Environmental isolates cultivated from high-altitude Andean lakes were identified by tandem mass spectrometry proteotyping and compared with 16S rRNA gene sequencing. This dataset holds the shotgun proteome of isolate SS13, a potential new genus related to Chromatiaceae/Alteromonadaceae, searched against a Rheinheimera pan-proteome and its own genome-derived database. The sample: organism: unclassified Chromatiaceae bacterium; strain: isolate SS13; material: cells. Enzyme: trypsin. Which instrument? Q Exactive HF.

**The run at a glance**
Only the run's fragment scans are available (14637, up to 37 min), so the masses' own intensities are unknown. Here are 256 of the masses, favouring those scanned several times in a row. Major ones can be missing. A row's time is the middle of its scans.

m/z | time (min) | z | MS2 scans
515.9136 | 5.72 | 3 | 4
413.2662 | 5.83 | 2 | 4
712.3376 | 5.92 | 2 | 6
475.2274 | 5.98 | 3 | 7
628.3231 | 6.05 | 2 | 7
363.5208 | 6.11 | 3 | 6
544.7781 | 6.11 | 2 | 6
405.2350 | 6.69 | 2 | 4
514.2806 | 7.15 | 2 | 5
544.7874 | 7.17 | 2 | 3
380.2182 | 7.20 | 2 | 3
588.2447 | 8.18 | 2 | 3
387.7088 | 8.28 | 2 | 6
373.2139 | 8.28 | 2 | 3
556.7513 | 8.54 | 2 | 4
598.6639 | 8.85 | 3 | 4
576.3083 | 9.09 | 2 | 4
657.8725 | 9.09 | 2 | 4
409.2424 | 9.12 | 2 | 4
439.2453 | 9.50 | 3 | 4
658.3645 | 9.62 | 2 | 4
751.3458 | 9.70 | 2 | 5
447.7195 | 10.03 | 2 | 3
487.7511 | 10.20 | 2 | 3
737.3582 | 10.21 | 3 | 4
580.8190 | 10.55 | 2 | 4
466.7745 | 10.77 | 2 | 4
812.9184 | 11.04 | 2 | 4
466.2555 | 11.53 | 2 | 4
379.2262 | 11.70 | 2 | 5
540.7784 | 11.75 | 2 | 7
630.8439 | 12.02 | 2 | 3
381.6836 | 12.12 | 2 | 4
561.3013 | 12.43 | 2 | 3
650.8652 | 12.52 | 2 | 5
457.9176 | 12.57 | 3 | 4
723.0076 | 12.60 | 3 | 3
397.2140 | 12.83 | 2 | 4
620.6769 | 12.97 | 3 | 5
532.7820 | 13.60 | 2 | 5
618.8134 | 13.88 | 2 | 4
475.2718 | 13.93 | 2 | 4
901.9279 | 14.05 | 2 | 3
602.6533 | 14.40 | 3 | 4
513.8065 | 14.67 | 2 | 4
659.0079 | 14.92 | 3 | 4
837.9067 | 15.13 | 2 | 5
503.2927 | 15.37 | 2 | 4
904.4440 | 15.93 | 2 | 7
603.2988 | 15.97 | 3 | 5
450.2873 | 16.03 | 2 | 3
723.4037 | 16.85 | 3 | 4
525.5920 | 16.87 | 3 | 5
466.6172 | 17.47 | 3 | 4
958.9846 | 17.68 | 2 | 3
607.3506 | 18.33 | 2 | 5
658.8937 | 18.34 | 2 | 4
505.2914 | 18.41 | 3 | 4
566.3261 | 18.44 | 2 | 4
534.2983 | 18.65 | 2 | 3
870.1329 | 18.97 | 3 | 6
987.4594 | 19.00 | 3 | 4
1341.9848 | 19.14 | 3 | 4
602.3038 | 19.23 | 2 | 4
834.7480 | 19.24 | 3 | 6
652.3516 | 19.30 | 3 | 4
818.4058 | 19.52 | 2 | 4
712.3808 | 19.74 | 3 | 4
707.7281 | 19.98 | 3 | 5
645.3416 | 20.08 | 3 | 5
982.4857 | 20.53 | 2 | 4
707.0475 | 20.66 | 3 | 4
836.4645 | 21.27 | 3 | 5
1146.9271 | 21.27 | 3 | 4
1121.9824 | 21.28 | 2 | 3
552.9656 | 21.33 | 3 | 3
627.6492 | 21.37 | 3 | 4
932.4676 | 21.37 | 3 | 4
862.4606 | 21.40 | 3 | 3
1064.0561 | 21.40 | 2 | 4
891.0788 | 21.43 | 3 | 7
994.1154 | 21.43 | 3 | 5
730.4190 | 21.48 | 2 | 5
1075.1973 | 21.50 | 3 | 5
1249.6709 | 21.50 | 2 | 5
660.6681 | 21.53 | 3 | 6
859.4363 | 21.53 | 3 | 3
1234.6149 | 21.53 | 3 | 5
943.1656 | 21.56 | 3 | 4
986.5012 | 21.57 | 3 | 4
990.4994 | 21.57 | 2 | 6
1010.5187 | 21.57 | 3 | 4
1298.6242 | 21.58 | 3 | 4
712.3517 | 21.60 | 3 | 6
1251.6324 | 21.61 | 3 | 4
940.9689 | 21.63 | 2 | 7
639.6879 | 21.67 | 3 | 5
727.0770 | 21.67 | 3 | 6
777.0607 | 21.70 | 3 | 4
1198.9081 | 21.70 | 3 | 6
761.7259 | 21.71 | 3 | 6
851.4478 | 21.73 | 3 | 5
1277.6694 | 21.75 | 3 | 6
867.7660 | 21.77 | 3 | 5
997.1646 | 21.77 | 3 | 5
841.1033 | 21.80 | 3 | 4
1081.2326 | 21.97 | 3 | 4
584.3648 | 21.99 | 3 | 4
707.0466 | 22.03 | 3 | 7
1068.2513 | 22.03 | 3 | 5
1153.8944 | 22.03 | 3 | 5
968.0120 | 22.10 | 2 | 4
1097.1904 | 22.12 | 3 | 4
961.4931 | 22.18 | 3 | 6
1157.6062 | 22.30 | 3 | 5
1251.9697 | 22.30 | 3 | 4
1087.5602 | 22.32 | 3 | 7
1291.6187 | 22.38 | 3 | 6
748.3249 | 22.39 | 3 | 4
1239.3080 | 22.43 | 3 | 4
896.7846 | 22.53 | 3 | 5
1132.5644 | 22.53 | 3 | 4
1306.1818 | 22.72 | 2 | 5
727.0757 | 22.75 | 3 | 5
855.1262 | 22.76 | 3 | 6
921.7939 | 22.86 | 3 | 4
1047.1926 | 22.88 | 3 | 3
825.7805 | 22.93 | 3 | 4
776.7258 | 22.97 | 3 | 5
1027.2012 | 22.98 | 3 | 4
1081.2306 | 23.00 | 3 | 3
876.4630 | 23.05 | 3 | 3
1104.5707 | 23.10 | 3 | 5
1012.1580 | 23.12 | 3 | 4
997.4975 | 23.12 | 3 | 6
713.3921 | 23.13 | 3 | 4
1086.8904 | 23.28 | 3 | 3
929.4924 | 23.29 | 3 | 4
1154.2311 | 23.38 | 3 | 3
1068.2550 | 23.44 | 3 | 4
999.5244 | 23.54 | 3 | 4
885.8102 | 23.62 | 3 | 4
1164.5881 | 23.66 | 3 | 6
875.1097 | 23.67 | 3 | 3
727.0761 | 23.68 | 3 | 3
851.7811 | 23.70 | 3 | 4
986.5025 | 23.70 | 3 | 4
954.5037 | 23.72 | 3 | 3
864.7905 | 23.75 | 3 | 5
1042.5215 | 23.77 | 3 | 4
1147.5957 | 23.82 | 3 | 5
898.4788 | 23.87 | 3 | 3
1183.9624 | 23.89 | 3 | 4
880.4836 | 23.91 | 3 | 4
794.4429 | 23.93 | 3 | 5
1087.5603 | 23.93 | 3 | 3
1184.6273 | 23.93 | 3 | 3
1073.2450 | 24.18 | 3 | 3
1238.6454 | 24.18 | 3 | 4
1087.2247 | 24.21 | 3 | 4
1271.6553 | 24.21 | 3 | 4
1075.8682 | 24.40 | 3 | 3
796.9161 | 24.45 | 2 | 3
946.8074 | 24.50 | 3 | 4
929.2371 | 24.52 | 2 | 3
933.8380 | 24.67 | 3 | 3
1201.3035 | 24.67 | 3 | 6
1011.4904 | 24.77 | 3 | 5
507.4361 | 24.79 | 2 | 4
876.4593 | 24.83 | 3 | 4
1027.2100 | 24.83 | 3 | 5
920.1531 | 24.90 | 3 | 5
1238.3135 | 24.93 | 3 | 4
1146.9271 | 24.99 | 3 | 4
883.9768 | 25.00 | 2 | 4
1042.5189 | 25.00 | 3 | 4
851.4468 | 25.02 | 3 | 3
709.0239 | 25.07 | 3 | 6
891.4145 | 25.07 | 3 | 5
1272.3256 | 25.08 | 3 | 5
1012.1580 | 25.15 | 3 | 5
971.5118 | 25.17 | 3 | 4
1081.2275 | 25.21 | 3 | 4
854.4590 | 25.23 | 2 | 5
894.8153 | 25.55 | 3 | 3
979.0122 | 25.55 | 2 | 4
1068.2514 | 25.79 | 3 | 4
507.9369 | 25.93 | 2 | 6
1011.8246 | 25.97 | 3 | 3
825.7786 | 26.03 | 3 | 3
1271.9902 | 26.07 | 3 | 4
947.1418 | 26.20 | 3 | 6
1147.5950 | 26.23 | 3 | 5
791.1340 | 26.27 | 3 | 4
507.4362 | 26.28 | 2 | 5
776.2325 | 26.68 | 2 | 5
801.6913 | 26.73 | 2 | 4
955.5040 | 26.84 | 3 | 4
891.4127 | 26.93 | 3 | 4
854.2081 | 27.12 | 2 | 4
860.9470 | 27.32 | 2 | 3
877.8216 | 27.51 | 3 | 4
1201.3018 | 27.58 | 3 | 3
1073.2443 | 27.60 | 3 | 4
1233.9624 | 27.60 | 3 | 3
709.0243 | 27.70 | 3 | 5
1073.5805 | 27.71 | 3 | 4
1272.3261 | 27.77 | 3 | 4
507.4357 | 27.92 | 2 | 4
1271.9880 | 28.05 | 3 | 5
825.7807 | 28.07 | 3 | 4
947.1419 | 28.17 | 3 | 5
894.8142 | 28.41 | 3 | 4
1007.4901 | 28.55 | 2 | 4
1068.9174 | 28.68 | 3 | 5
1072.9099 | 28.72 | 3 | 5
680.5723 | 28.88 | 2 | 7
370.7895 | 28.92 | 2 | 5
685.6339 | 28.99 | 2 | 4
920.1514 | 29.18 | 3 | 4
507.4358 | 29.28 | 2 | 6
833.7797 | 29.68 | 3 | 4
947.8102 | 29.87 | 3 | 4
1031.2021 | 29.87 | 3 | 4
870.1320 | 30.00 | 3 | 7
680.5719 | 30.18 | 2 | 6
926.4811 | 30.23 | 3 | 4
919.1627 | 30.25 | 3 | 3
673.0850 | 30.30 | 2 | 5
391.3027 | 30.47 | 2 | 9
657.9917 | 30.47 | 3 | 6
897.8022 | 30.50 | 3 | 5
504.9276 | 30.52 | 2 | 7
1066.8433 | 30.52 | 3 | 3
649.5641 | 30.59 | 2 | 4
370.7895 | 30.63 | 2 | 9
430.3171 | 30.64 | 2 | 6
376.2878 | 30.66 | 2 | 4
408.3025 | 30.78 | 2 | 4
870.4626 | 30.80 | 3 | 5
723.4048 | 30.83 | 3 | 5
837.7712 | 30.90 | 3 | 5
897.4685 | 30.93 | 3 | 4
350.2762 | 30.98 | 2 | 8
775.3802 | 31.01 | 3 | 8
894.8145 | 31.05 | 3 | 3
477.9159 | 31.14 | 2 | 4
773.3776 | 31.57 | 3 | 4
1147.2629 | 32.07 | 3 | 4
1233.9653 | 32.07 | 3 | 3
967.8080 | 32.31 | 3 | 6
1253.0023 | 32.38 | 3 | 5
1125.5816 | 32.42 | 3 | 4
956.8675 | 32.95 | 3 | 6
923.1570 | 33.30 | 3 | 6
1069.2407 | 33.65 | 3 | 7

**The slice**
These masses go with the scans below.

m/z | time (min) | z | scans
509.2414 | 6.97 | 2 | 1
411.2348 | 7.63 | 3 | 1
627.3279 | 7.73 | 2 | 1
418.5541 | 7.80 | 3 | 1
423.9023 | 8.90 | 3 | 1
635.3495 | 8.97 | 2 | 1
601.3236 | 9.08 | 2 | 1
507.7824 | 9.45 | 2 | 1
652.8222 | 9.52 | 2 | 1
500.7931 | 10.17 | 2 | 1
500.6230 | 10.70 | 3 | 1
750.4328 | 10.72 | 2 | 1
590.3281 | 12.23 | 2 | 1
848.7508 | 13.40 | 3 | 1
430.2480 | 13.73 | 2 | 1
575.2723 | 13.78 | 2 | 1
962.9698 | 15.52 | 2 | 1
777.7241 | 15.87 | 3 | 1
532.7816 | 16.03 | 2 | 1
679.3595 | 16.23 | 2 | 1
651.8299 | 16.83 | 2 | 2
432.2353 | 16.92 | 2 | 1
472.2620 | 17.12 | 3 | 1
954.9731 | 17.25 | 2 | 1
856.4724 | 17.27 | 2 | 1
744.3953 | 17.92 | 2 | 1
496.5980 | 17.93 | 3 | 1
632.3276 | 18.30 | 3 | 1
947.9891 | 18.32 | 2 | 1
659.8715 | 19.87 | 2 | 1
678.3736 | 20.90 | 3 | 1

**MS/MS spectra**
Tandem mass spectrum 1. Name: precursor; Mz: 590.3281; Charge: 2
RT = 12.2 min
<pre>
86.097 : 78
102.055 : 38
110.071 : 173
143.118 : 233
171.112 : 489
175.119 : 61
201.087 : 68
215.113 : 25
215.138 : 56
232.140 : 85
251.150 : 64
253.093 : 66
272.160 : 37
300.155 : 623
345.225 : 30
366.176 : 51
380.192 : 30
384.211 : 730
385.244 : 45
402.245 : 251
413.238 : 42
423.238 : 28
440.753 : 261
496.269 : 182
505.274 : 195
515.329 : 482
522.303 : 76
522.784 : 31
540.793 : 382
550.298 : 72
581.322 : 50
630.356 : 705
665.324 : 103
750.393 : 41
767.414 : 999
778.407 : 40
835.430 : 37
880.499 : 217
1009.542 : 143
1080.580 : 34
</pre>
Best candidate: VAEIHDLGIGR
Match confidence: confident, 99%
Peak labels:
y(1): 175.12
y(2): 232.14
y(3): 345.23
y(4): 402.25
y(5): 515.33
y(6): 630.36
y(7): 767.41
y(7)++: 384.21
y(8): 880.50
y(8)++: 440.75
y(9): 1009.54
y(9)++: 505.27
y(10): 1080.58
y(10)++: 540.79
b(2): 171.11
b(3): 300.16
b(4): 413.24
b(5): 550.30
b(6): 665.32
b(7): 778.41
b(8): 835.43
y(2)-NH3: 215.11
y(7)-NH3: 750.39
y(9)-H2O++: 496.27
a(2): 143.12
a(3): 272.16
a(4): 385.24
a(5): 522.30
precursor-H2O++: 581.32
internal AE: 201.09
internal IH: 251.15
internal HD: 253.09
internal IHD: 366.18
internal EIH: 380.19
imm. L/I: 86.10
imm. E: 102.06
imm. H: 110.07

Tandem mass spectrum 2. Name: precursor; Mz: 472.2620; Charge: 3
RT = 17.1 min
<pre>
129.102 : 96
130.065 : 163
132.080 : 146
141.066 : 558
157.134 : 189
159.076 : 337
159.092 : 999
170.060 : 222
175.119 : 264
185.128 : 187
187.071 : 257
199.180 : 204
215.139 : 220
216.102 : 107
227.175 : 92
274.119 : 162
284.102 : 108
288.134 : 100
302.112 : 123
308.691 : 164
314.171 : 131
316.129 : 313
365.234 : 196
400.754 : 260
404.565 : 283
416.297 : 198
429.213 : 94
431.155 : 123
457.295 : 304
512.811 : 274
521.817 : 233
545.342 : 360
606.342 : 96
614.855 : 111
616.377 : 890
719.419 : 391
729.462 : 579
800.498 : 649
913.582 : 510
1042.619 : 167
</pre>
Best candidate: ADWELALAELKR
Match confidence: confident, 99%
Peak labels:
y(1): 175.12
y(3): 416.30
y(4): 545.34
y(5): 616.38
y(5)++: 308.69
y(6): 729.46
y(6)++: 365.23
y(7): 800.50
y(7)++: 400.75
y(8): 913.58
y(8)++: 457.30
y(9): 1042.62
y(9)++: 521.82
y(10)++: 614.86
b(2): 187.07
y(9)-H2O++: 512.81
y(10)-NH3++: 606.34
a(2): 159.08
internal LA-CO: 157.13
internal LA: 185.13
internal DW-CO: 274.12
internal WE-CO: 288.13
internal DW: 302.11
internal ELA: 314.17
internal WE: 316.13
internal WEL: 429.21
internal DWE: 431.16
imm. W: 159.09

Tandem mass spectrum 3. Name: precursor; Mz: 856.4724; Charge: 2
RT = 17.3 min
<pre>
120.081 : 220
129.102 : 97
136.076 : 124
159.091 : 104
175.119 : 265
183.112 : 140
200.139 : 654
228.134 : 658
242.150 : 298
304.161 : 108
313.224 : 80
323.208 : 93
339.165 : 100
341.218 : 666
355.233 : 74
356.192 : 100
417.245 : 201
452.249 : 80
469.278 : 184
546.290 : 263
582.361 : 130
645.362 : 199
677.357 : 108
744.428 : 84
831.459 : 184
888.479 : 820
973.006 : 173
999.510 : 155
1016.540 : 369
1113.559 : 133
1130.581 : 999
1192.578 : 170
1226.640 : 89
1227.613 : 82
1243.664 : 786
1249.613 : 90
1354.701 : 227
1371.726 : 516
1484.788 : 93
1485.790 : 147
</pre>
Best candidate: NLLQLNQGSVVELER
Match confidence: confident, 99%
Peak labels:
y(1): 175.12
y(2): 304.16
y(3): 417.25
y(4): 546.29
y(5): 645.36
y(6): 744.43
y(7): 831.46
y(8): 888.48
y(9): 1016.54
y(10): 1130.58
y(11): 1243.66
y(12): 1371.73
b(2): 228.13
b(3): 341.22
b(4): 469.28
b(5): 582.36
y(9)-NH3: 999.51
y(10)-NH3: 1113.56
y(11)-NH3: 1226.64
y(12)-NH3: 1354.70
y(12)-H2O++: 677.36
b(3)-H2O: 323.21
b(4)-NH3: 452.25
a(2): 200.14
a(3): 313.22
internal LQ: 242.15
internal LLQ: 355.23
internal QLN: 356.19

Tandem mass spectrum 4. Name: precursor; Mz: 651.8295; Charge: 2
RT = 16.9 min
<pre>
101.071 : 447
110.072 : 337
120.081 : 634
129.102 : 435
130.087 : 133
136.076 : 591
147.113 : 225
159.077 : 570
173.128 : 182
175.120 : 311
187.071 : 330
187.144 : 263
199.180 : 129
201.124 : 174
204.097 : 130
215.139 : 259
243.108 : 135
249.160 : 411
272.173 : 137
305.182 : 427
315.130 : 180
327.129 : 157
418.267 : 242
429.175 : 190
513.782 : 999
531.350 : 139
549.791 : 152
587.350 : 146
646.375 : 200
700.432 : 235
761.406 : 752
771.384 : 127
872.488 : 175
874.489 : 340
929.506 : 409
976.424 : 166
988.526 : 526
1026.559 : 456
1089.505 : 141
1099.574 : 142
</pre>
Best candidate: DAQNIDDLLSAK
Match confidence: confident, 99%
Peak labels:
y(1): 147.11
y(3): 305.18
y(4): 418.27
y(5): 531.35
y(6): 646.38
y(7): 761.41
y(8): 874.49
y(9): 988.53
b(2): 187.07
b(3): 315.13
b(4): 429.18
y(1)-H2O: 129.10
y(1)-NH3: 130.09
y(2)-NH3: 201.12
y(10)-H2O++: 549.79
a(2): 159.08
imm. Q: 101.07

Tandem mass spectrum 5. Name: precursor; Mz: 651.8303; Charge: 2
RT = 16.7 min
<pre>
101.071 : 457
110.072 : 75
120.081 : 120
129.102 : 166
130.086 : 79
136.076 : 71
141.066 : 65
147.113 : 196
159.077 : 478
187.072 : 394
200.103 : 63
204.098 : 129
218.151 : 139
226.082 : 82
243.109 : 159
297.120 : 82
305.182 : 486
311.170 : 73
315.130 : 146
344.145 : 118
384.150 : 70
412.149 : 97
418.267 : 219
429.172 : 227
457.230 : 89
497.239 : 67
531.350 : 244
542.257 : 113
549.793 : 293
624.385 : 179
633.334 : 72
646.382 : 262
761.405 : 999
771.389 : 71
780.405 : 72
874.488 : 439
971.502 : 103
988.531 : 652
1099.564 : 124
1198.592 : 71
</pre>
Same precursor as scan 4 and at about the same time. The peaks in common include scan 4's y(1), y(3), y(4), y(5), y(6), y(7), y(8) and y(9).
Best candidate: DAQNIDDLLSAK
Match confidence: confident, 99%
Peak labels:
y(1): 147.11
y(2): 218.15
y(3): 305.18
y(4): 418.27
y(5): 531.35
y(6): 646.38
y(7): 761.41
y(8): 874.49
y(9): 988.53
b(2): 187.07
b(3): 315.13
b(4): 429.17
b(5): 542.26
y(1)-H2O: 129.10
y(1)-NH3: 130.09
y(9)-NH3: 971.50
y(10)-NH3: 1099.56
y(10)-H2O++: 549.79
b(3)-H2O: 297.12
b(4)-NH3: 412.15
a(2): 159.08
internal AQ: 200.10
internal QN: 243.11
internal IDD: 344.15
internal IDDL: 457.23
imm. Q: 101.07

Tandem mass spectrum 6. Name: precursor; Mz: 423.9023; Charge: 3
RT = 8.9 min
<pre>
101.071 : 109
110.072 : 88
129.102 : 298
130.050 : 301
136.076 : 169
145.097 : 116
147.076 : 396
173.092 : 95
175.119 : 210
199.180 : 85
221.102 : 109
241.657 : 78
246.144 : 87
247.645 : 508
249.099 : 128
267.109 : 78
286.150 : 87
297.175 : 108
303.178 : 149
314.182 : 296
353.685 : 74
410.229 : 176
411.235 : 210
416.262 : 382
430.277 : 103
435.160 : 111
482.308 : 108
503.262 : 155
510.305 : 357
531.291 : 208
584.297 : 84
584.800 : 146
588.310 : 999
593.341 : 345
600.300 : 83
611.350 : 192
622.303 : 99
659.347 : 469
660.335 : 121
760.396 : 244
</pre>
Best candidate: KGAGPVTAGDIQR
Match confidence: confident, 99%
Peak labels:
y(1): 175.12
y(2): 303.18
y(3): 416.26
y(4): 531.29
y(5): 588.31
y(6): 659.35
y(7): 760.40
b(4): 314.18
b(5): 411.24
b(6): 510.31
b(7): 611.35
y(2)-NH3: 286.15
b(7)-H2O: 593.34
b(7)-H2O++: 297.18
a(6): 482.31
internal TA-CO: 145.10
internal TA: 173.09
imm. Q: 101.07

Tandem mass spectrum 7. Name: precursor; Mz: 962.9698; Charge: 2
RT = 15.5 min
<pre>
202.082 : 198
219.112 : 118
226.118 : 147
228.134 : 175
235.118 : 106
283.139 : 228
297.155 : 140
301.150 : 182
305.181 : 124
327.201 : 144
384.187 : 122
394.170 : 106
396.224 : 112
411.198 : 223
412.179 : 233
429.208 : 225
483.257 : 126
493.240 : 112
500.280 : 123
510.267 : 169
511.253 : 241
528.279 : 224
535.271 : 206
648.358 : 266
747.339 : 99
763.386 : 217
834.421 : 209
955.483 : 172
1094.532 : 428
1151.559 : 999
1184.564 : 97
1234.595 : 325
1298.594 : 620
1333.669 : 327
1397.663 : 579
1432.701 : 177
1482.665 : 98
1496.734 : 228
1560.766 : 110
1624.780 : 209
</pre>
Best candidate: NSVGAVVM[Oxidation]GPYADLTEGTK
Match confidence: confident, 99%
Peak labels:
y(3): 305.18
y(5): 535.27
y(6): 648.36
y(7): 763.39
y(8): 834.42
y(10): 1094.53
y(11): 1151.56
y(12): 1298.59
y(13): 1397.66
y(14): 1496.73
y(16): 1624.78
b(2): 202.08
b(3): 301.15
b(5): 429.21
b(6): 528.28
y(12)-CH4SO: 1234.60
y(13)-CH4SO: 1333.67
b(3)-H2O: 283.14
b(5)-H2O: 411.20
b(5)-NH3: 412.18
b(6)-H2O: 510.27
b(6)-NH3: 511.25
a(6): 500.28
internal VGA: 228.13
internal VGAV: 327.20

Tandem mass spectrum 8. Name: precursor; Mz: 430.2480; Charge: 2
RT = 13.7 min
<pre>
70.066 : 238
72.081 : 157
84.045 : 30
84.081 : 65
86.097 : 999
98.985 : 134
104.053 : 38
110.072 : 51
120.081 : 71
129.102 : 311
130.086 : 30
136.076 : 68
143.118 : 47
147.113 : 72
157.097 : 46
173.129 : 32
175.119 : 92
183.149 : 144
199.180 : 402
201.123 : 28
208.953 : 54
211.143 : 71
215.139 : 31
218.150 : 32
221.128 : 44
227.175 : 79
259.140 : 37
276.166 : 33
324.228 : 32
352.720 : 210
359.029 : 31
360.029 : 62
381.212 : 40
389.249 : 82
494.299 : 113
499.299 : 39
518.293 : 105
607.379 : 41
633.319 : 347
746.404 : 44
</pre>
Best candidate: LIDEITR
Match confidence: tentative, 50%
Alternatives: LLDELTR - tentative, 50%
Peak labels, assuming the first:
y(1): 175.12
y(2): 276.17
y(3): 389.25
y(4): 518.29
y(5): 633.32
y(6): 746.40
b(2): 227.18
y(2)-NH3: 259.14
a(2): 199.18
internal IT: 215.14
imm. E-H2O: 84.05
imm. L/I: 86.10

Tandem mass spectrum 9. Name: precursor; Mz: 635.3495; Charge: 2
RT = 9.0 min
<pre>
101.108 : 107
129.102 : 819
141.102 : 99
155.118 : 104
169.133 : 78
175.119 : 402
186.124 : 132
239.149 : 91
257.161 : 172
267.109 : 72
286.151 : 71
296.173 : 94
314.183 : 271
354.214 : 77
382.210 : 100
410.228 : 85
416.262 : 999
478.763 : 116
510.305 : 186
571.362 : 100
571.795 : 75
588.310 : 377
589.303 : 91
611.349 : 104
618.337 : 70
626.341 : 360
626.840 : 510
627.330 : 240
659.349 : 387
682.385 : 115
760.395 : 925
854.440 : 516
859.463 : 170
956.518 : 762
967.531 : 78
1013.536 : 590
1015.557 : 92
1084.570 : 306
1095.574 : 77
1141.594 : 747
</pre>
Same neutral mass as scan 6, in a different charge state and at about the same time. Shared peaks include that scan's b(4), b(6), b(7), y(1), y(3), y(5), y(6) and y(7).
Best candidate: KGAGPVTAGDIQR
Match confidence: confident, 99%
Peak labels:
y(1): 175.12
y(3): 416.26
y(5): 588.31
y(6): 659.35
y(7): 760.40
y(8): 859.46
y(9): 956.52
y(9)++: 478.76
y(10): 1013.54
y(11): 1084.57
y(12): 1141.59
b(2): 186.12
b(3): 257.16
b(4): 314.18
b(6): 510.31
b(7): 611.35
b(8): 682.39
b(10): 854.44
b(11): 967.53
b(12): 1095.57
y(2)-NH3: 286.15
b(3)-H2O: 239.15
b(4)-H2O: 296.17
a(1): 101.11
precursor-H2O++: 626.34
precursor-NH3++: 626.84

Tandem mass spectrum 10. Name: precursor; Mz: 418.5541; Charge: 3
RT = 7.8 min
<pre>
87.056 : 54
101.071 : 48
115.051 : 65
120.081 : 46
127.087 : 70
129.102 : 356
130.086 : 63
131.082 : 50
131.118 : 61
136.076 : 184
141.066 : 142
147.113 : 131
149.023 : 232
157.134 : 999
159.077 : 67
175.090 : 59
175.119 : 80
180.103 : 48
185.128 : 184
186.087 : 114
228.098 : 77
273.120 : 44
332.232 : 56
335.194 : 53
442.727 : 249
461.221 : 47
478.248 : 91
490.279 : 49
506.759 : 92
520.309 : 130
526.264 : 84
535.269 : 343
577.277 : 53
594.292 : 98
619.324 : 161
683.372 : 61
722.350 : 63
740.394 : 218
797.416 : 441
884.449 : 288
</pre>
Best candidate: ALGGASGGYTSGKK
Match confidence: confident, 99%
Peak labels:
y(1): 147.11
y(3): 332.23
y(5): 520.31
y(6): 683.37
y(7): 740.39
y(8): 797.42
y(9): 884.45
y(9)++: 442.73
y(10)++: 478.25
y(11)++: 506.76
y(12)++: 535.27
b(2): 185.13
y(1)-H2O: 129.10
y(1)-NH3: 130.09
y(12)-H2O++: 526.26
a(2): 157.13
internal GG-CO: 87.06
internal GG: 115.05
internal AS-CO: 131.08
internal AS-H2O: 141.07
internal AS: 159.08
internal GGA: 186.09
internal GGAS: 273.12
imm. Y: 136.08

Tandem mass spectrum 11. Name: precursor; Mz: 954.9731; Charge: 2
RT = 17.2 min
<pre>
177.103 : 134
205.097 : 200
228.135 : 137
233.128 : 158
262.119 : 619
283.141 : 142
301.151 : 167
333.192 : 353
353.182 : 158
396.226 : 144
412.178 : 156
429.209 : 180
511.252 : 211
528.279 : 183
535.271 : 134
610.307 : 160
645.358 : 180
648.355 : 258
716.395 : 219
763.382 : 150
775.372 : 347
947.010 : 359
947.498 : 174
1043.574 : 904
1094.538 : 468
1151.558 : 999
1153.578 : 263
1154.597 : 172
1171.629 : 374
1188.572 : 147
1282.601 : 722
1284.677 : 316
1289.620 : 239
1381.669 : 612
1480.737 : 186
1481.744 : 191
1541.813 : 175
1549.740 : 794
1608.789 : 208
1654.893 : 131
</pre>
Against scan 7, the neutral mass is about 15.99 Da lighter. Recurring here: scan 7's b(3), b(5), b(6), y(5), y(6), y(7), y(10) and y(11). Shifted by that mass: that scan's y(12) to 1282.60, y(13) to 1381.67, y(14) to 1480.74, y(16) to 1608.79.
Best candidate: NSVGAVVMGPYADLTEGTK
Match confidence: confident, 99%
Peak labels:
y(5): 535.27
y(6): 648.36
y(7): 763.38
y(10): 1094.54
y(11): 1151.56
y(12): 1282.60
y(13): 1381.67
y(14): 1480.74
y(16): 1608.79
b(3): 301.15
b(5): 429.21
b(6): 528.28
b(3)-H2O: 283.14
b(6)-NH3: 511.25
internal VGA: 228.14
y(14) iso1: 1481.74

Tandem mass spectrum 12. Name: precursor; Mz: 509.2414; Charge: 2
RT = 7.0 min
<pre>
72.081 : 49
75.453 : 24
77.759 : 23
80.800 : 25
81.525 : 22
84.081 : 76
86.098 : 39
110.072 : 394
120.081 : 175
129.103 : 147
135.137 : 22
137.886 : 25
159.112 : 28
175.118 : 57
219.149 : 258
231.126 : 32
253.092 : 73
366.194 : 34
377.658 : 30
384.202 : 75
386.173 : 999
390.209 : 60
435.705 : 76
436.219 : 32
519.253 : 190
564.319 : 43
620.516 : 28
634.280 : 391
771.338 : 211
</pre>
Best candidate: FVHDETNR
Match confidence: confident, 99%
Peak labels:
y(1): 175.12
y(3): 390.21
y(4): 519.25
y(5): 634.28
y(6): 771.34
y(6)++: 386.17
y(7)++: 435.71
b(3): 384.20
y(6)-NH3++: 377.66
b(3)-H2O: 366.19
a(2): 219.15
internal HD: 253.09
imm. V: 72.08
imm. H: 110.07
imm. F: 120.08

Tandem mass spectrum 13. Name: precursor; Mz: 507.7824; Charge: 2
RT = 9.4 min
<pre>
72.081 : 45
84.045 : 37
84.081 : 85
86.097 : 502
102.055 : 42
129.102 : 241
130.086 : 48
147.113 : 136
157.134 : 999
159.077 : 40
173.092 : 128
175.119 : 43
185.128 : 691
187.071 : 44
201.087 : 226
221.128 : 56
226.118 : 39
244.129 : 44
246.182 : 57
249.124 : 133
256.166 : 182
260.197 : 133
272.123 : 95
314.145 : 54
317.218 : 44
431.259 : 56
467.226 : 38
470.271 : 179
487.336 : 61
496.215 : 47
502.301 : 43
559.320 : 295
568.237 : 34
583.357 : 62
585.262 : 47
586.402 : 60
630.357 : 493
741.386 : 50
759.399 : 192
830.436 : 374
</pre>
Best candidate: ALAEAGANAVK
Match confidence: confident, 99%
Peak labels:
y(1): 147.11
y(2): 246.18
y(3): 317.22
y(4): 431.26
y(5): 502.30
y(6): 559.32
y(7): 630.36
y(8): 759.40
y(9): 830.44
b(2): 185.13
b(3): 256.17
y(1)-H2O: 129.10
y(1)-NH3: 130.09
y(8)-H2O: 741.39
a(2): 157.13
internal AE-CO: 173.09
internal AE: 201.09
internal AEA: 272.12
internal AGAN: 314.15
imm. V: 72.08
imm. E-H2O: 84.05
imm. K-NH3: 84.08
imm. L/I: 86.10
imm. E: 102.06

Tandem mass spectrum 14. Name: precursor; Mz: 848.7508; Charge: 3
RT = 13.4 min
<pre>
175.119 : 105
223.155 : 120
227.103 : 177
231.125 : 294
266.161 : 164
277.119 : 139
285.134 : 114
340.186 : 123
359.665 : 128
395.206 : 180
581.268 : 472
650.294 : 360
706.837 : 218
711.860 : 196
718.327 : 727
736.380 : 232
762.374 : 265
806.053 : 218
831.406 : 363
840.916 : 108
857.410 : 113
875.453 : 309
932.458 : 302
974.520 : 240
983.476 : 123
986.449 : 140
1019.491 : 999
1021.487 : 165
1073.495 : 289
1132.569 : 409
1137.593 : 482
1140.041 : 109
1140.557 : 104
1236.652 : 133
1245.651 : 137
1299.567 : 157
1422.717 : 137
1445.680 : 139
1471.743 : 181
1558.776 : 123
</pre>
Best candidate: KHFESDIESPELISTIHGEGYR
Match confidence: confident, 99%
Peak labels:
y(1): 175.12
y(3): 395.21
y(5): 581.27
y(6): 718.33
y(6)++: 359.67
y(7): 831.41
y(8): 932.46
y(9): 1019.49
y(10): 1132.57
y(11): 1245.65
y(13): 1471.74
y(13)++: 736.38
y(14): 1558.78
y(20)++: 1140.04
y(21)+++: 806.05
b(2): 266.16
b(7): 857.41
b(8): 986.45
b(9): 1073.50
b(11): 1299.57
b(11)++: 650.29
b(12)++: 706.84
internal PE: 227.10
internal FE: 277.12
internal HF: 285.13
internal PEL: 340.19

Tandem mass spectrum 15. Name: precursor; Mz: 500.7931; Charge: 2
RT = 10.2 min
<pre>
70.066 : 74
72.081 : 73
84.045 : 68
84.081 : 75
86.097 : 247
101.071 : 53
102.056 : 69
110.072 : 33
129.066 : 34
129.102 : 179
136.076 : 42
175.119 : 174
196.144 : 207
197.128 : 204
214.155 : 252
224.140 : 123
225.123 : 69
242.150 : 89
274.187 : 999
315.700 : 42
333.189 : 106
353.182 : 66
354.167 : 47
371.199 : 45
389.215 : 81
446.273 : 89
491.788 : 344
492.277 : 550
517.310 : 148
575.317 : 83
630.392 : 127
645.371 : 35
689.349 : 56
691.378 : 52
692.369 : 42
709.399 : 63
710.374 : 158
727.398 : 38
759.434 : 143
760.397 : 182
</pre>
Best candidate: QLEIKDVR
Match confidence: confident, 98%
Peak labels:
y(1): 175.12
y(2): 274.19
y(3): 389.22
y(4): 517.31
y(5): 630.39
y(5)++: 315.70
y(6): 759.43
b(2): 242.15
b(6): 727.40
b(2)-H2O: 224.14
b(2)-NH3: 225.12
b(3)-H2O: 353.18
b(3)-NH3: 354.17
b(6)-NH3: 710.37
a(1): 101.07
a(2): 214.16
precursor-H2O++: 491.79
precursor-NH3++: 492.28
imm. V: 72.08
imm. E-H2O: 84.05
imm. K-NH3: 84.08
imm. L/I: 86.10
imm. E: 102.06

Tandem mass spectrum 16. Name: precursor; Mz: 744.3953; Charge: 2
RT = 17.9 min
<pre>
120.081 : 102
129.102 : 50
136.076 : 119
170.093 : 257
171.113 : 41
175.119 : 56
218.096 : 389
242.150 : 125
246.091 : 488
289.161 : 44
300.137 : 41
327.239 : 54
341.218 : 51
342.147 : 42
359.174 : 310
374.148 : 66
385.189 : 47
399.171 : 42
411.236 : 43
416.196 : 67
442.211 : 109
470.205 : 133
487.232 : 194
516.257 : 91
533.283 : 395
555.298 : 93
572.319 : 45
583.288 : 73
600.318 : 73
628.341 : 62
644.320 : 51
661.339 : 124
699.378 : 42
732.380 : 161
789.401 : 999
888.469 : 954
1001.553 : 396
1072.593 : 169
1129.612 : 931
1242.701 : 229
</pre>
Best candidate: NMIGAIVGAQPFGGR
Match confidence: confident, 99%
Peak labels:
y(1): 175.12
y(3): 289.16
y(5): 533.28
y(6): 661.34
y(7): 732.38
y(8): 789.40
y(9): 888.47
y(10): 1001.55
y(11): 1072.59
y(12): 1129.61
y(13): 1242.70
b(2): 246.09
b(3): 359.17
b(4): 416.20
b(5): 487.23
b(6): 600.32
y(5)-NH3: 516.26
y(6)-NH3: 644.32
b(3)-NH3: 342.15
b(4)-NH3: 399.17
b(5)-NH3: 470.21
b(6)-NH3: 583.29
a(2): 218.10
a(6): 572.32
internal IG: 171.11
internal IGA: 242.15
internal GAIV: 341.22
imm. F: 120.08

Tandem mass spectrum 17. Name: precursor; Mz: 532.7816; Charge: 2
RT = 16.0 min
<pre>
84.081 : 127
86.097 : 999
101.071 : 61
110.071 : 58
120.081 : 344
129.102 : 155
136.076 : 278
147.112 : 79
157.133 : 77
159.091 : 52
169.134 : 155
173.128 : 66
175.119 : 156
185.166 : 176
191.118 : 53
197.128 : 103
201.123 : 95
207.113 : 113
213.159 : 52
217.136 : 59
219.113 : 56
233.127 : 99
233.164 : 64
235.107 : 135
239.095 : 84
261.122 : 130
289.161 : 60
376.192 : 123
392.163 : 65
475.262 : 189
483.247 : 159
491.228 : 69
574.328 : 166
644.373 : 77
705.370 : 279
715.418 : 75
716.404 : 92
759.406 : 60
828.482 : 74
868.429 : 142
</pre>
Best candidate: none found

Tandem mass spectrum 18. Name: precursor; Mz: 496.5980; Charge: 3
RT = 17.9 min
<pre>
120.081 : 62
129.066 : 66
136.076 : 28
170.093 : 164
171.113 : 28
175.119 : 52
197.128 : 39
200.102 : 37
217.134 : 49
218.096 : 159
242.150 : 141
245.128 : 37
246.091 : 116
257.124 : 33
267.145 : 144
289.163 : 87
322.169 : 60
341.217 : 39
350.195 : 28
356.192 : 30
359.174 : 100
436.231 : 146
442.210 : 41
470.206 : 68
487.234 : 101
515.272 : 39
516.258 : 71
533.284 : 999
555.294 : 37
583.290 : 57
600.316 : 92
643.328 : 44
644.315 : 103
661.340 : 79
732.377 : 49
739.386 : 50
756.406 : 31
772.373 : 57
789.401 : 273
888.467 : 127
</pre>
The same neutral mass as scan 16, in a different charge state and at about the same time. Shared peaks include that scan's b(6), y(1), y(3), y(5), y(6), y(7), y(8) and y(9).
Best candidate: NMIGAIVGAQPFGGR
Match confidence: confident, 99%
Peak labels:
y(1): 175.12
y(3): 289.16
y(4): 436.23
y(5): 533.28
y(5)++: 267.15
y(6): 661.34
y(7): 732.38
y(8): 789.40
y(9): 888.47
b(2): 246.09
b(3): 359.17
b(5): 487.23
b(6): 600.32
b(8): 756.41
y(5)-NH3: 516.26
y(6)-NH3: 644.32
y(8)-NH3: 772.37
b(5)-NH3: 470.21
b(6)-NH3: 583.29
b(8)-NH3: 739.39
a(2): 218.10
internal GA: 129.07
internal IG: 171.11
internal AQ: 200.10
internal PF-CO: 217.13
internal IGA: 242.15
internal PF: 245.13
internal GAQ: 257.12
internal GAIV: 341.22
internal VGAQ: 356.19
imm. F: 120.08

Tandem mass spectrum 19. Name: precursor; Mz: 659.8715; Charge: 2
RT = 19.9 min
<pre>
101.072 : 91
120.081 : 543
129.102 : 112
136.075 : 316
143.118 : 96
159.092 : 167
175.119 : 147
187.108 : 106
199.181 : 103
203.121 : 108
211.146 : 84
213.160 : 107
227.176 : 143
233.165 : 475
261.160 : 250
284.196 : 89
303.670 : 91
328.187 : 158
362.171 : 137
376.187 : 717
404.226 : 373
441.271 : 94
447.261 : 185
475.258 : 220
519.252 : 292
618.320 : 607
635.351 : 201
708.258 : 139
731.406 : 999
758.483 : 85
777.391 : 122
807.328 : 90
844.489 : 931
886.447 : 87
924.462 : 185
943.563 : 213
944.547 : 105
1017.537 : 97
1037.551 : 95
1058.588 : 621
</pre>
Best candidate: IFDVLLVDTAGR
Match confidence: confident, 99%
Peak labels:
y(1): 175.12
y(4): 404.23
y(5): 519.25
y(6): 618.32
y(7): 731.41
y(8): 844.49
y(9): 943.56
y(10): 1058.59
b(2): 261.16
b(3): 376.19
b(4): 475.26
a(2): 233.17
a(4): 447.26
internal LL-CO: 199.18
internal VL: 213.16
internal LL: 227.18
internal DVL: 328.19
internal FDV: 362.17
internal DVLL: 441.27
imm. F: 120.08

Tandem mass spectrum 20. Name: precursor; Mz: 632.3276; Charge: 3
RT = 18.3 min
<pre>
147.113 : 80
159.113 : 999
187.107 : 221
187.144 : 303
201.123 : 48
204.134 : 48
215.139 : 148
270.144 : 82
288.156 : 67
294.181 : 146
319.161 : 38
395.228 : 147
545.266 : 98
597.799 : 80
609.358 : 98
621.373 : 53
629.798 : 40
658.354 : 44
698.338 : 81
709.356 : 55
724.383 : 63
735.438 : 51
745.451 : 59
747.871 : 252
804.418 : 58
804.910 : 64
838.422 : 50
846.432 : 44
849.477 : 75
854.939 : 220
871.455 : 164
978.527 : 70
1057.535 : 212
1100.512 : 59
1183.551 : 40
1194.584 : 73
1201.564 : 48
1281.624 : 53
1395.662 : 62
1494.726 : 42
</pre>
Best candidate: DVALVNSHWFDTITFK picked at isotope +2
Match confidence: confident, 99%
Peak labels:
y(1): 147.11
y(2): 294.18
y(3): 395.23
y(5): 609.36
y(6): 724.38
y(7): 871.46
y(8): 1057.54
y(9): 1194.58
y(9)++: 597.80
y(10): 1281.62
y(11): 1395.66
y(11)++: 698.34
y(12): 1494.73
y(12)++: 747.87
y(13)++: 804.42
a(2): 187.11

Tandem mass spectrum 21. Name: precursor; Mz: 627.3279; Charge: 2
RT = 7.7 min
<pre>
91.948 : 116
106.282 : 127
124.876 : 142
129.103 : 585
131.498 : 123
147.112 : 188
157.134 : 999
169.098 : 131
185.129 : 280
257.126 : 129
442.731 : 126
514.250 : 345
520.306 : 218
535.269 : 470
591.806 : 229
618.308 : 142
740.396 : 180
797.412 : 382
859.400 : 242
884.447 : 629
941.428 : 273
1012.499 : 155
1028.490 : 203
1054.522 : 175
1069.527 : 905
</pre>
Same neutral mass as scan 10, in a different charge state and at about the same time. Recurring here: that scan's b(2), y(1), y(5), y(7), y(8), y(9), y(9)++ and y(12)++.
Best candidate: ALGGASGGYTSGKK
Match confidence: confident, 99%
Peak labels:
y(1): 147.11
y(5): 520.31
y(7): 740.40
y(8): 797.41
y(9): 884.45
y(9)++: 442.73
y(11): 1012.50
y(12): 1069.53
y(12)++: 535.27
y(13)++: 591.81
b(2): 185.13
y(1)-H2O: 129.10
a(2): 157.13

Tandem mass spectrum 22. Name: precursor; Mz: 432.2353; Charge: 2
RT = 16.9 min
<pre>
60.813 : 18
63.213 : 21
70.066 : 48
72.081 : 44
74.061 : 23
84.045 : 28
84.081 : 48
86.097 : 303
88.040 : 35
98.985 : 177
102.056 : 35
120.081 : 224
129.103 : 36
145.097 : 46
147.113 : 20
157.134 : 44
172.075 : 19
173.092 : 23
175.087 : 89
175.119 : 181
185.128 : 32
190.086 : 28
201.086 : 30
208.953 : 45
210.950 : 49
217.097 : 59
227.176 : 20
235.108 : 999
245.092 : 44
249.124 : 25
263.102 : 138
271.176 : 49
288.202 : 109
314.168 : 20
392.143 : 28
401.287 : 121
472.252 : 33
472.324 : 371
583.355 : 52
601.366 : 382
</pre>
Best candidate: DFEAILR
Match confidence: confident, 98%
Peak labels:
y(1): 175.12
y(2): 288.20
y(3): 401.29
y(4): 472.32
y(5): 601.37
b(2): 263.10
b(3): 392.14
y(2)-NH3: 271.18
y(5)-H2O: 583.36
b(2)-H2O: 245.09
a(1): 88.04
a(2): 235.11
internal AI-CO: 157.13
internal EA-CO: 173.09
internal AI: 185.13
internal EA: 201.09
internal IL: 227.18
internal EAI: 314.17
imm. E-H2O: 84.05
imm. L/I: 86.10
imm. E: 102.06
imm. F: 120.08

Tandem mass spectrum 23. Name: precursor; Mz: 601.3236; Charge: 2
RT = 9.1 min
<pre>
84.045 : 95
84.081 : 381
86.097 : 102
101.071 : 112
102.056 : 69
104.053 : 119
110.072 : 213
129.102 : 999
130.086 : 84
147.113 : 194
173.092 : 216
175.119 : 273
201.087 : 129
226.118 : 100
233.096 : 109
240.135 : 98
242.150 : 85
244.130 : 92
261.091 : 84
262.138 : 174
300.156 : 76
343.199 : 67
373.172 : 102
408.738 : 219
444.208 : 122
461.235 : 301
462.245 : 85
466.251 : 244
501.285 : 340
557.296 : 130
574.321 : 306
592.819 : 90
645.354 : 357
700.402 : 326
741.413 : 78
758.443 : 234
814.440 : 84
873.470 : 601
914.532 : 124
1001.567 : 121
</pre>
Best candidate: AEKDLALAQDK
Match confidence: confident, 99%
Peak labels:
y(1): 147.11
y(2): 262.14
y(4): 461.24
y(5): 574.32
y(6): 645.35
y(7): 758.44
y(8): 873.47
y(9): 1001.57
y(9)++: 501.29
b(2): 201.09
b(4): 444.21
b(5): 557.30
b(7): 741.41
y(1)-H2O: 129.10
y(1)-NH3: 130.09
y(2)-H2O: 244.13
y(3)-NH3: 373.17
b(9)-NH3++: 462.25
a(2): 173.09
precursor-NH3++: 592.82
internal DLA: 300.16
imm. E-H2O: 84.05
imm. K-NH3: 84.08
imm. L/I: 86.10
imm. Q: 101.07
imm. E: 102.06

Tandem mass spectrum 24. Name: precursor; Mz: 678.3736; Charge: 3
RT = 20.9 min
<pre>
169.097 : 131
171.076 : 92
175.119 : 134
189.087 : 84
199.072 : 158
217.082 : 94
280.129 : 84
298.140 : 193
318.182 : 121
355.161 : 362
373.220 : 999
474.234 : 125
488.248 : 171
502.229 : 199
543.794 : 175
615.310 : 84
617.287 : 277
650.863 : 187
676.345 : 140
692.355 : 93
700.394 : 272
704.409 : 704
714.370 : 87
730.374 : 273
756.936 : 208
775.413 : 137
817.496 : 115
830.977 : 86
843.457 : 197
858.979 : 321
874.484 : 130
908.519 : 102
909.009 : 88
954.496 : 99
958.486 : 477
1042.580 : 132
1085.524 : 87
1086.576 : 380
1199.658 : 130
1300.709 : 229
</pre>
Best candidate: ESVGFLVTIKDLLEDPTR picked at isotope +1
Match confidence: confident, 99%
Peak labels:
y(1): 175.12
y(3): 373.22
y(4): 488.25
y(5): 617.29
y(6): 730.37
y(7): 843.46
y(8): 958.49
y(9): 1086.58
y(9)++: 543.79
y(10): 1199.66
y(11): 1300.71
y(11)++: 650.86
y(12)++: 700.39
y(13)++: 756.94
y(15)++: 858.98
y(16)++: 908.52
b(2): 217.08
b(2)-H2O: 199.07
b(3)-H2O: 298.14
b(4)-H2O: 355.16
b(5)-H2O: 502.23
b(6)-H2O: 615.31
a(2): 189.09
internal GFL: 318.18

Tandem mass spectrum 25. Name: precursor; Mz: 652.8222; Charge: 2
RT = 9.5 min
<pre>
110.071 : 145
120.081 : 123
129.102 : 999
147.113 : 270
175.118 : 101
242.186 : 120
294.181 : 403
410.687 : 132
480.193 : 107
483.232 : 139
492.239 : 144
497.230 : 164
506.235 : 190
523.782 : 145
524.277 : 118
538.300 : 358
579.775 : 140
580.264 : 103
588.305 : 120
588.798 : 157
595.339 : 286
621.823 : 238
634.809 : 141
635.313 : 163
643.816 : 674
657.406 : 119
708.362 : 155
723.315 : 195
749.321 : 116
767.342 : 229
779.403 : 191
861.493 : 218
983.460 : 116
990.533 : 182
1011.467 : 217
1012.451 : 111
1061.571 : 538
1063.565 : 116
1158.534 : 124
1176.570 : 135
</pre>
Best candidate: EEGGRHTPFFK
Match confidence: confident, 99%
Peak labels:
y(1): 147.11
y(2): 294.18
y(4): 538.30
y(9)++: 523.78
y(10)++: 588.31
b(7): 767.34
b(9): 1011.47
b(9)++: 506.24
b(10): 1158.53
b(10)++: 579.78
y(1)-H2O: 129.10
b(9)-H2O++: 497.23
precursor-H2O++: 643.82
internal HTPF: 483.23
imm. H: 110.07
imm. F: 120.08

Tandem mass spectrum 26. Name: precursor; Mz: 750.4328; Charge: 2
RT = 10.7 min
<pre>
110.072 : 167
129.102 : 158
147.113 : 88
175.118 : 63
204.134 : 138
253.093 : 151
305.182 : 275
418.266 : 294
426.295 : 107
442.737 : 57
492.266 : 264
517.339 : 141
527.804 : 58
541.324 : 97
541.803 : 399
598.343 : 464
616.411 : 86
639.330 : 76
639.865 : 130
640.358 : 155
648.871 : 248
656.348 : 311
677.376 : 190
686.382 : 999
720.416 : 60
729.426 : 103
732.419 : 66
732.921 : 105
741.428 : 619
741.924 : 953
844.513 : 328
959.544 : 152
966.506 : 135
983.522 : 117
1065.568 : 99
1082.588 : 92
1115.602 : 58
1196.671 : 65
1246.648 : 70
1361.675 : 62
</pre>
Best candidate: IRRDDEVVVLTGK
Match confidence: confident, 99%
Peak labels:
y(1): 147.11
y(2): 204.13
y(3): 305.18
y(4): 418.27
y(5): 517.34
y(6): 616.41
y(8): 844.51
y(9): 959.54
b(3): 426.30
b(4): 541.32
b(5): 656.35
b(7)++: 442.74
b(8): 983.52
b(8)++: 492.27
b(9): 1082.59
b(9)++: 541.80
b(10)++: 598.34
b(11)++: 648.87
b(12)++: 677.38
y(1)-H2O: 129.10
b(5)-NH3: 639.33
b(8)-NH3: 966.51
b(9)-NH3: 1065.57
b(11)-H2O++: 639.87
b(11)-NH3++: 640.36
precursor-H2O++: 741.43
precursor-NH3++: 741.92

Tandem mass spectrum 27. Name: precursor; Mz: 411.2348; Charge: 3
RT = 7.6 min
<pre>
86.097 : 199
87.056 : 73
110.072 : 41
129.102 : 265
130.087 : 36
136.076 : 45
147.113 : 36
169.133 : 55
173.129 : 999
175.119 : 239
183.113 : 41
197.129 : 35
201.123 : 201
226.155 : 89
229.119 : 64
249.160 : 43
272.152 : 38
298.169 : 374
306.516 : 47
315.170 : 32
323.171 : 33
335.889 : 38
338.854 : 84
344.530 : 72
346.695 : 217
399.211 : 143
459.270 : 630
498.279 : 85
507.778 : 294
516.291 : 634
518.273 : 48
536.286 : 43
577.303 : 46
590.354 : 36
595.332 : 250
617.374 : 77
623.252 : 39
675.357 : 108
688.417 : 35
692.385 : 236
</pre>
Best candidate: SINPKPTYRR
Match confidence: confident, 99%
Peak labels:
y(1): 175.12
y(4): 595.33
y(4)++: 298.17
y(5): 692.39
y(5)++: 346.70
y(7)++: 459.27
y(7)+++: 306.52
y(8)++: 516.29
y(8)+++: 344.53
b(2): 201.12
b(3): 315.17
y(5)-NH3: 675.36
y(8)-NH3++: 507.78
b(2)-H2O: 183.11
a(2): 173.13
internal PK: 226.16
internal PTYR: 518.27
imm. L/I: 86.10
imm. N: 87.06
imm. Y: 136.08

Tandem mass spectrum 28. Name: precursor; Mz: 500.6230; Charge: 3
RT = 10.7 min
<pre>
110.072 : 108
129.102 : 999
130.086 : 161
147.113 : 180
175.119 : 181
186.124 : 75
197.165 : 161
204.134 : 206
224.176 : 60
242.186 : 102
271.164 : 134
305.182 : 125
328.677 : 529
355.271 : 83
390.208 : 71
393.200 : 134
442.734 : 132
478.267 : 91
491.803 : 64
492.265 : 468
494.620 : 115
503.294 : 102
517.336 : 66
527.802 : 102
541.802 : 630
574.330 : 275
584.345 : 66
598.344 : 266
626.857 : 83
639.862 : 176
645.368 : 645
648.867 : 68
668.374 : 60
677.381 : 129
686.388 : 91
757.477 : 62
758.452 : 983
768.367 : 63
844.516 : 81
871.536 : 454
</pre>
Same neutral mass as scan 26, at another charge and at about the same time. Shared peaks include that scan's b(10)++, b(11)++, b(12)++, y(1), y(2), y(3), y(5) and y(8).
Best candidate: IRRDDEVVVLTGK
Match confidence: confident, 99%
Peak labels:
y(1): 147.11
y(2): 204.13
y(3): 305.18
y(5): 517.34
y(8): 844.52
b(4)++: 271.16
b(5)++: 328.68
b(6)++: 393.20
b(7)++: 442.73
b(8)++: 492.27
b(9)++: 541.80
b(10)++: 598.34
b(11)++: 648.87
b(12)++: 677.38
y(1)-H2O: 129.10
y(1)-NH3: 130.09
y(2)-H2O: 186.12
b(6)-NH3: 768.37
b(11)-H2O++: 639.86
b(12)-H2O++: 668.37
precursor-H2O+++: 494.62

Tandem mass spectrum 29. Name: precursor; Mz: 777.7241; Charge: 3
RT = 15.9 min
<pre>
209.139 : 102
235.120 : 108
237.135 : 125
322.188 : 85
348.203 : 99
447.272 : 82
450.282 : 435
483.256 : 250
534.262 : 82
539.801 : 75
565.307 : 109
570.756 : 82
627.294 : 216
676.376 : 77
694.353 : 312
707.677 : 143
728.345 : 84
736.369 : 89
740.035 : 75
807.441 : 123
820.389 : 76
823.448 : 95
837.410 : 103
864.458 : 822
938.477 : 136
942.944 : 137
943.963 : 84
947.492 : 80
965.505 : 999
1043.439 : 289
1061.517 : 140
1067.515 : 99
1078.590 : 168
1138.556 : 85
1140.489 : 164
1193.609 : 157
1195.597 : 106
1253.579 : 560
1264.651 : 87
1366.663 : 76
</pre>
Best candidate: IPHVTQFDEADITGLEDFRK
Match confidence: confident, 99%
Peak labels:
y(3): 450.28
y(4): 565.31
y(5): 694.35
y(6): 807.44
y(7): 864.46
y(8): 965.51
y(8)++: 483.26
y(9): 1078.59
y(9)++: 539.80
y(10): 1193.61
y(11): 1264.65
y(16)++: 942.94
y(18)+++: 707.68
y(19)+++: 740.04
b(3): 348.20
b(4): 447.27
b(6): 676.38
b(7): 823.45
b(8): 938.48
b(9): 1067.52
b(9)++: 534.26
b(10): 1138.56
b(11): 1253.58
b(11)++: 627.29
b(12): 1366.66
y(8)-H2O: 947.49
internal HV-CO: 209.14
internal PH: 235.12
internal HV: 237.14

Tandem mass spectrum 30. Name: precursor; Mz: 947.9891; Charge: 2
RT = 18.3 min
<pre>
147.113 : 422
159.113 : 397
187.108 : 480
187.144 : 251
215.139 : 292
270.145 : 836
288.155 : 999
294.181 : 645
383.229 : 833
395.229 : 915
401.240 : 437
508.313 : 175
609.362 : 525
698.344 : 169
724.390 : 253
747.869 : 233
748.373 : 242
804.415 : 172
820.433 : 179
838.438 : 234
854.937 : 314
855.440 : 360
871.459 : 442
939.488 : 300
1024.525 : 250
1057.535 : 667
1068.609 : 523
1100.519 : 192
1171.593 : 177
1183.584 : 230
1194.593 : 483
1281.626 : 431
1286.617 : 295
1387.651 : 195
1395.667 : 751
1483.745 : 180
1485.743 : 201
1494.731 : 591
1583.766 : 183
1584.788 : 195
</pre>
Best candidate: DVALVNSHWFDTITFK picked at isotope +2
Match confidence: confident, 99%
Peak labels:
y(1): 147.11
y(2): 294.18
y(3): 395.23
y(4): 508.31
y(5): 609.36
y(6): 724.39
y(7): 871.46
y(8): 1057.54
y(9): 1194.59
y(10): 1281.63
y(11): 1395.67
y(11)++: 698.34
y(12): 1494.73
y(12)++: 747.87
y(13)++: 804.42
a(2): 187.11
internal TI-CO: 187.14
internal TI: 215.14
y(12)++ iso1: 748.37

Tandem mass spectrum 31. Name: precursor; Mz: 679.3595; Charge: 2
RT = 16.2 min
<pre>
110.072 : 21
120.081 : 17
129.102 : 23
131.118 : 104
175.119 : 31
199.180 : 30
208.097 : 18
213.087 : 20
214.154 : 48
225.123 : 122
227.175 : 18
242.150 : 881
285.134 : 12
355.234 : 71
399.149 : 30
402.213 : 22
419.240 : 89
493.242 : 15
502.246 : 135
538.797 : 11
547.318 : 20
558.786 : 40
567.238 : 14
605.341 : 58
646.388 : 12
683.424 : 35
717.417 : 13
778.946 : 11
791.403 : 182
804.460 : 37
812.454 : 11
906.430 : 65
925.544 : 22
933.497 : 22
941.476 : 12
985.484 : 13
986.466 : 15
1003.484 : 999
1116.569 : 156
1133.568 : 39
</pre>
Best candidate: LQIPDGESVPFR
Match confidence: confident, 99%
Peak labels:
y(1): 175.12
y(3): 419.24
y(5): 605.34
y(7): 791.40
y(8): 906.43
y(9): 1003.48
y(9)++: 502.25
y(10): 1116.57
y(10)++: 558.79
b(2): 242.15
b(3): 355.23
y(3)-NH3: 402.21
y(9)-NH3: 986.47
y(9)-H2O++: 493.24
b(2)-NH3: 225.12
a(2): 214.15
internal PD: 213.09
internal PDGE: 399.15
imm. F: 120.08

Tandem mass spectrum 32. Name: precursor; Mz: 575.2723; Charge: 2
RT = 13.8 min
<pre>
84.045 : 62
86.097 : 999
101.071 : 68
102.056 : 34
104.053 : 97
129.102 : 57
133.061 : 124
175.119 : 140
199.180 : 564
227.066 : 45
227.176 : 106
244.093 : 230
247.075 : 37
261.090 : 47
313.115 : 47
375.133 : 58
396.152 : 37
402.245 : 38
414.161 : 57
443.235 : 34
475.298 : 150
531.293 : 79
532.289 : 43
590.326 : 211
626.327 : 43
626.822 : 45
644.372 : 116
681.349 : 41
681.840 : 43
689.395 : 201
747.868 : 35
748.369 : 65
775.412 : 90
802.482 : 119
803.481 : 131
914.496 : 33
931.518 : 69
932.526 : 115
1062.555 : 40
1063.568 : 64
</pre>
Best candidate: MDQMIENLR
Match confidence: confident, 99%
Peak labels:
y(1): 175.12
y(3): 402.25
y(4): 531.29
y(5): 644.37
y(6): 775.41
b(2): 247.08
b(3): 375.13
y(7)-H2O++: 443.24
imm. E-H2O: 84.05
imm. L/I: 86.10
imm. Q: 101.07
imm. E: 102.06
imm. M: 104.05
Likely also present: LIDQSTMEIVDTAKR, charge 3, m/z 573.97; its peaks: b(2) 227.18, y(4) 475.30, y(5) 590.33, y(6) 689.40, y(7) 802.48, y(8) 931.52, y(9) 1062.56

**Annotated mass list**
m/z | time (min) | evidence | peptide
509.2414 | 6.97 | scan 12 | FVHDETNR
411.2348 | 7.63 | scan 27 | SINPKPTYRR
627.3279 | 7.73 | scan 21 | ALGGASGGYTSGKK
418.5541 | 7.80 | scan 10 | ALGGASGGYTSGKK
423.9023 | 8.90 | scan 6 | KGAGPVTAGDIQR
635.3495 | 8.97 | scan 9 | KGAGPVTAGDIQR
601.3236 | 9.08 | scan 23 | AEKDLALAQDK
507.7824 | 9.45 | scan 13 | ALAEAGANAVK
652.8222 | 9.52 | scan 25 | EEGGRHTPFFK
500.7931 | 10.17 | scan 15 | QLEIKDVR
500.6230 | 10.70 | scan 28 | IRRDDEVVVLTGK
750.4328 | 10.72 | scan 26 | IRRDDEVVVLTGK
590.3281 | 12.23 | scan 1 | VAEIHDLGIGR
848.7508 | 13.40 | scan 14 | KHFESDIESPELISTIHGEGYR
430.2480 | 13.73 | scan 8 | LIDEITR (I or L uncertain)
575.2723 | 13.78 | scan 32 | MDQMIENLR
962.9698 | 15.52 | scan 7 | NSVGAVVM[Oxidation]GPYADLTEGTK
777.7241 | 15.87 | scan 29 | IPHVTQFDEADITGLEDFRK
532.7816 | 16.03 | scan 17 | unknown
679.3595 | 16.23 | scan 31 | LQIPDGESVPFR
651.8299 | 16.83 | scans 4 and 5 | DAQNIDDLLSAK
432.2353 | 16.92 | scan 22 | DFEAILR
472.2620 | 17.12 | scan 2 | ADWELALAELKR
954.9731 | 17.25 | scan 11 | NSVGAVVMGPYADLTEGTK
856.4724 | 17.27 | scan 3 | NLLQLNQGSVVELER
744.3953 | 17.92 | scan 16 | NMIGAIVGAQPFGGR
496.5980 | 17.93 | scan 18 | NMIGAIVGAQPFGGR
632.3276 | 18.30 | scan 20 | DVALVNSHWFDTITFK picked at isotope +2
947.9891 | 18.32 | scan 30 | DVALVNSHWFDTITFK picked at isotope +2
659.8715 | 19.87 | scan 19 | IFDVLLVDTAGR
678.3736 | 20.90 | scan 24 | ESVGFLVTIKDLLEDPTR picked at isotope +1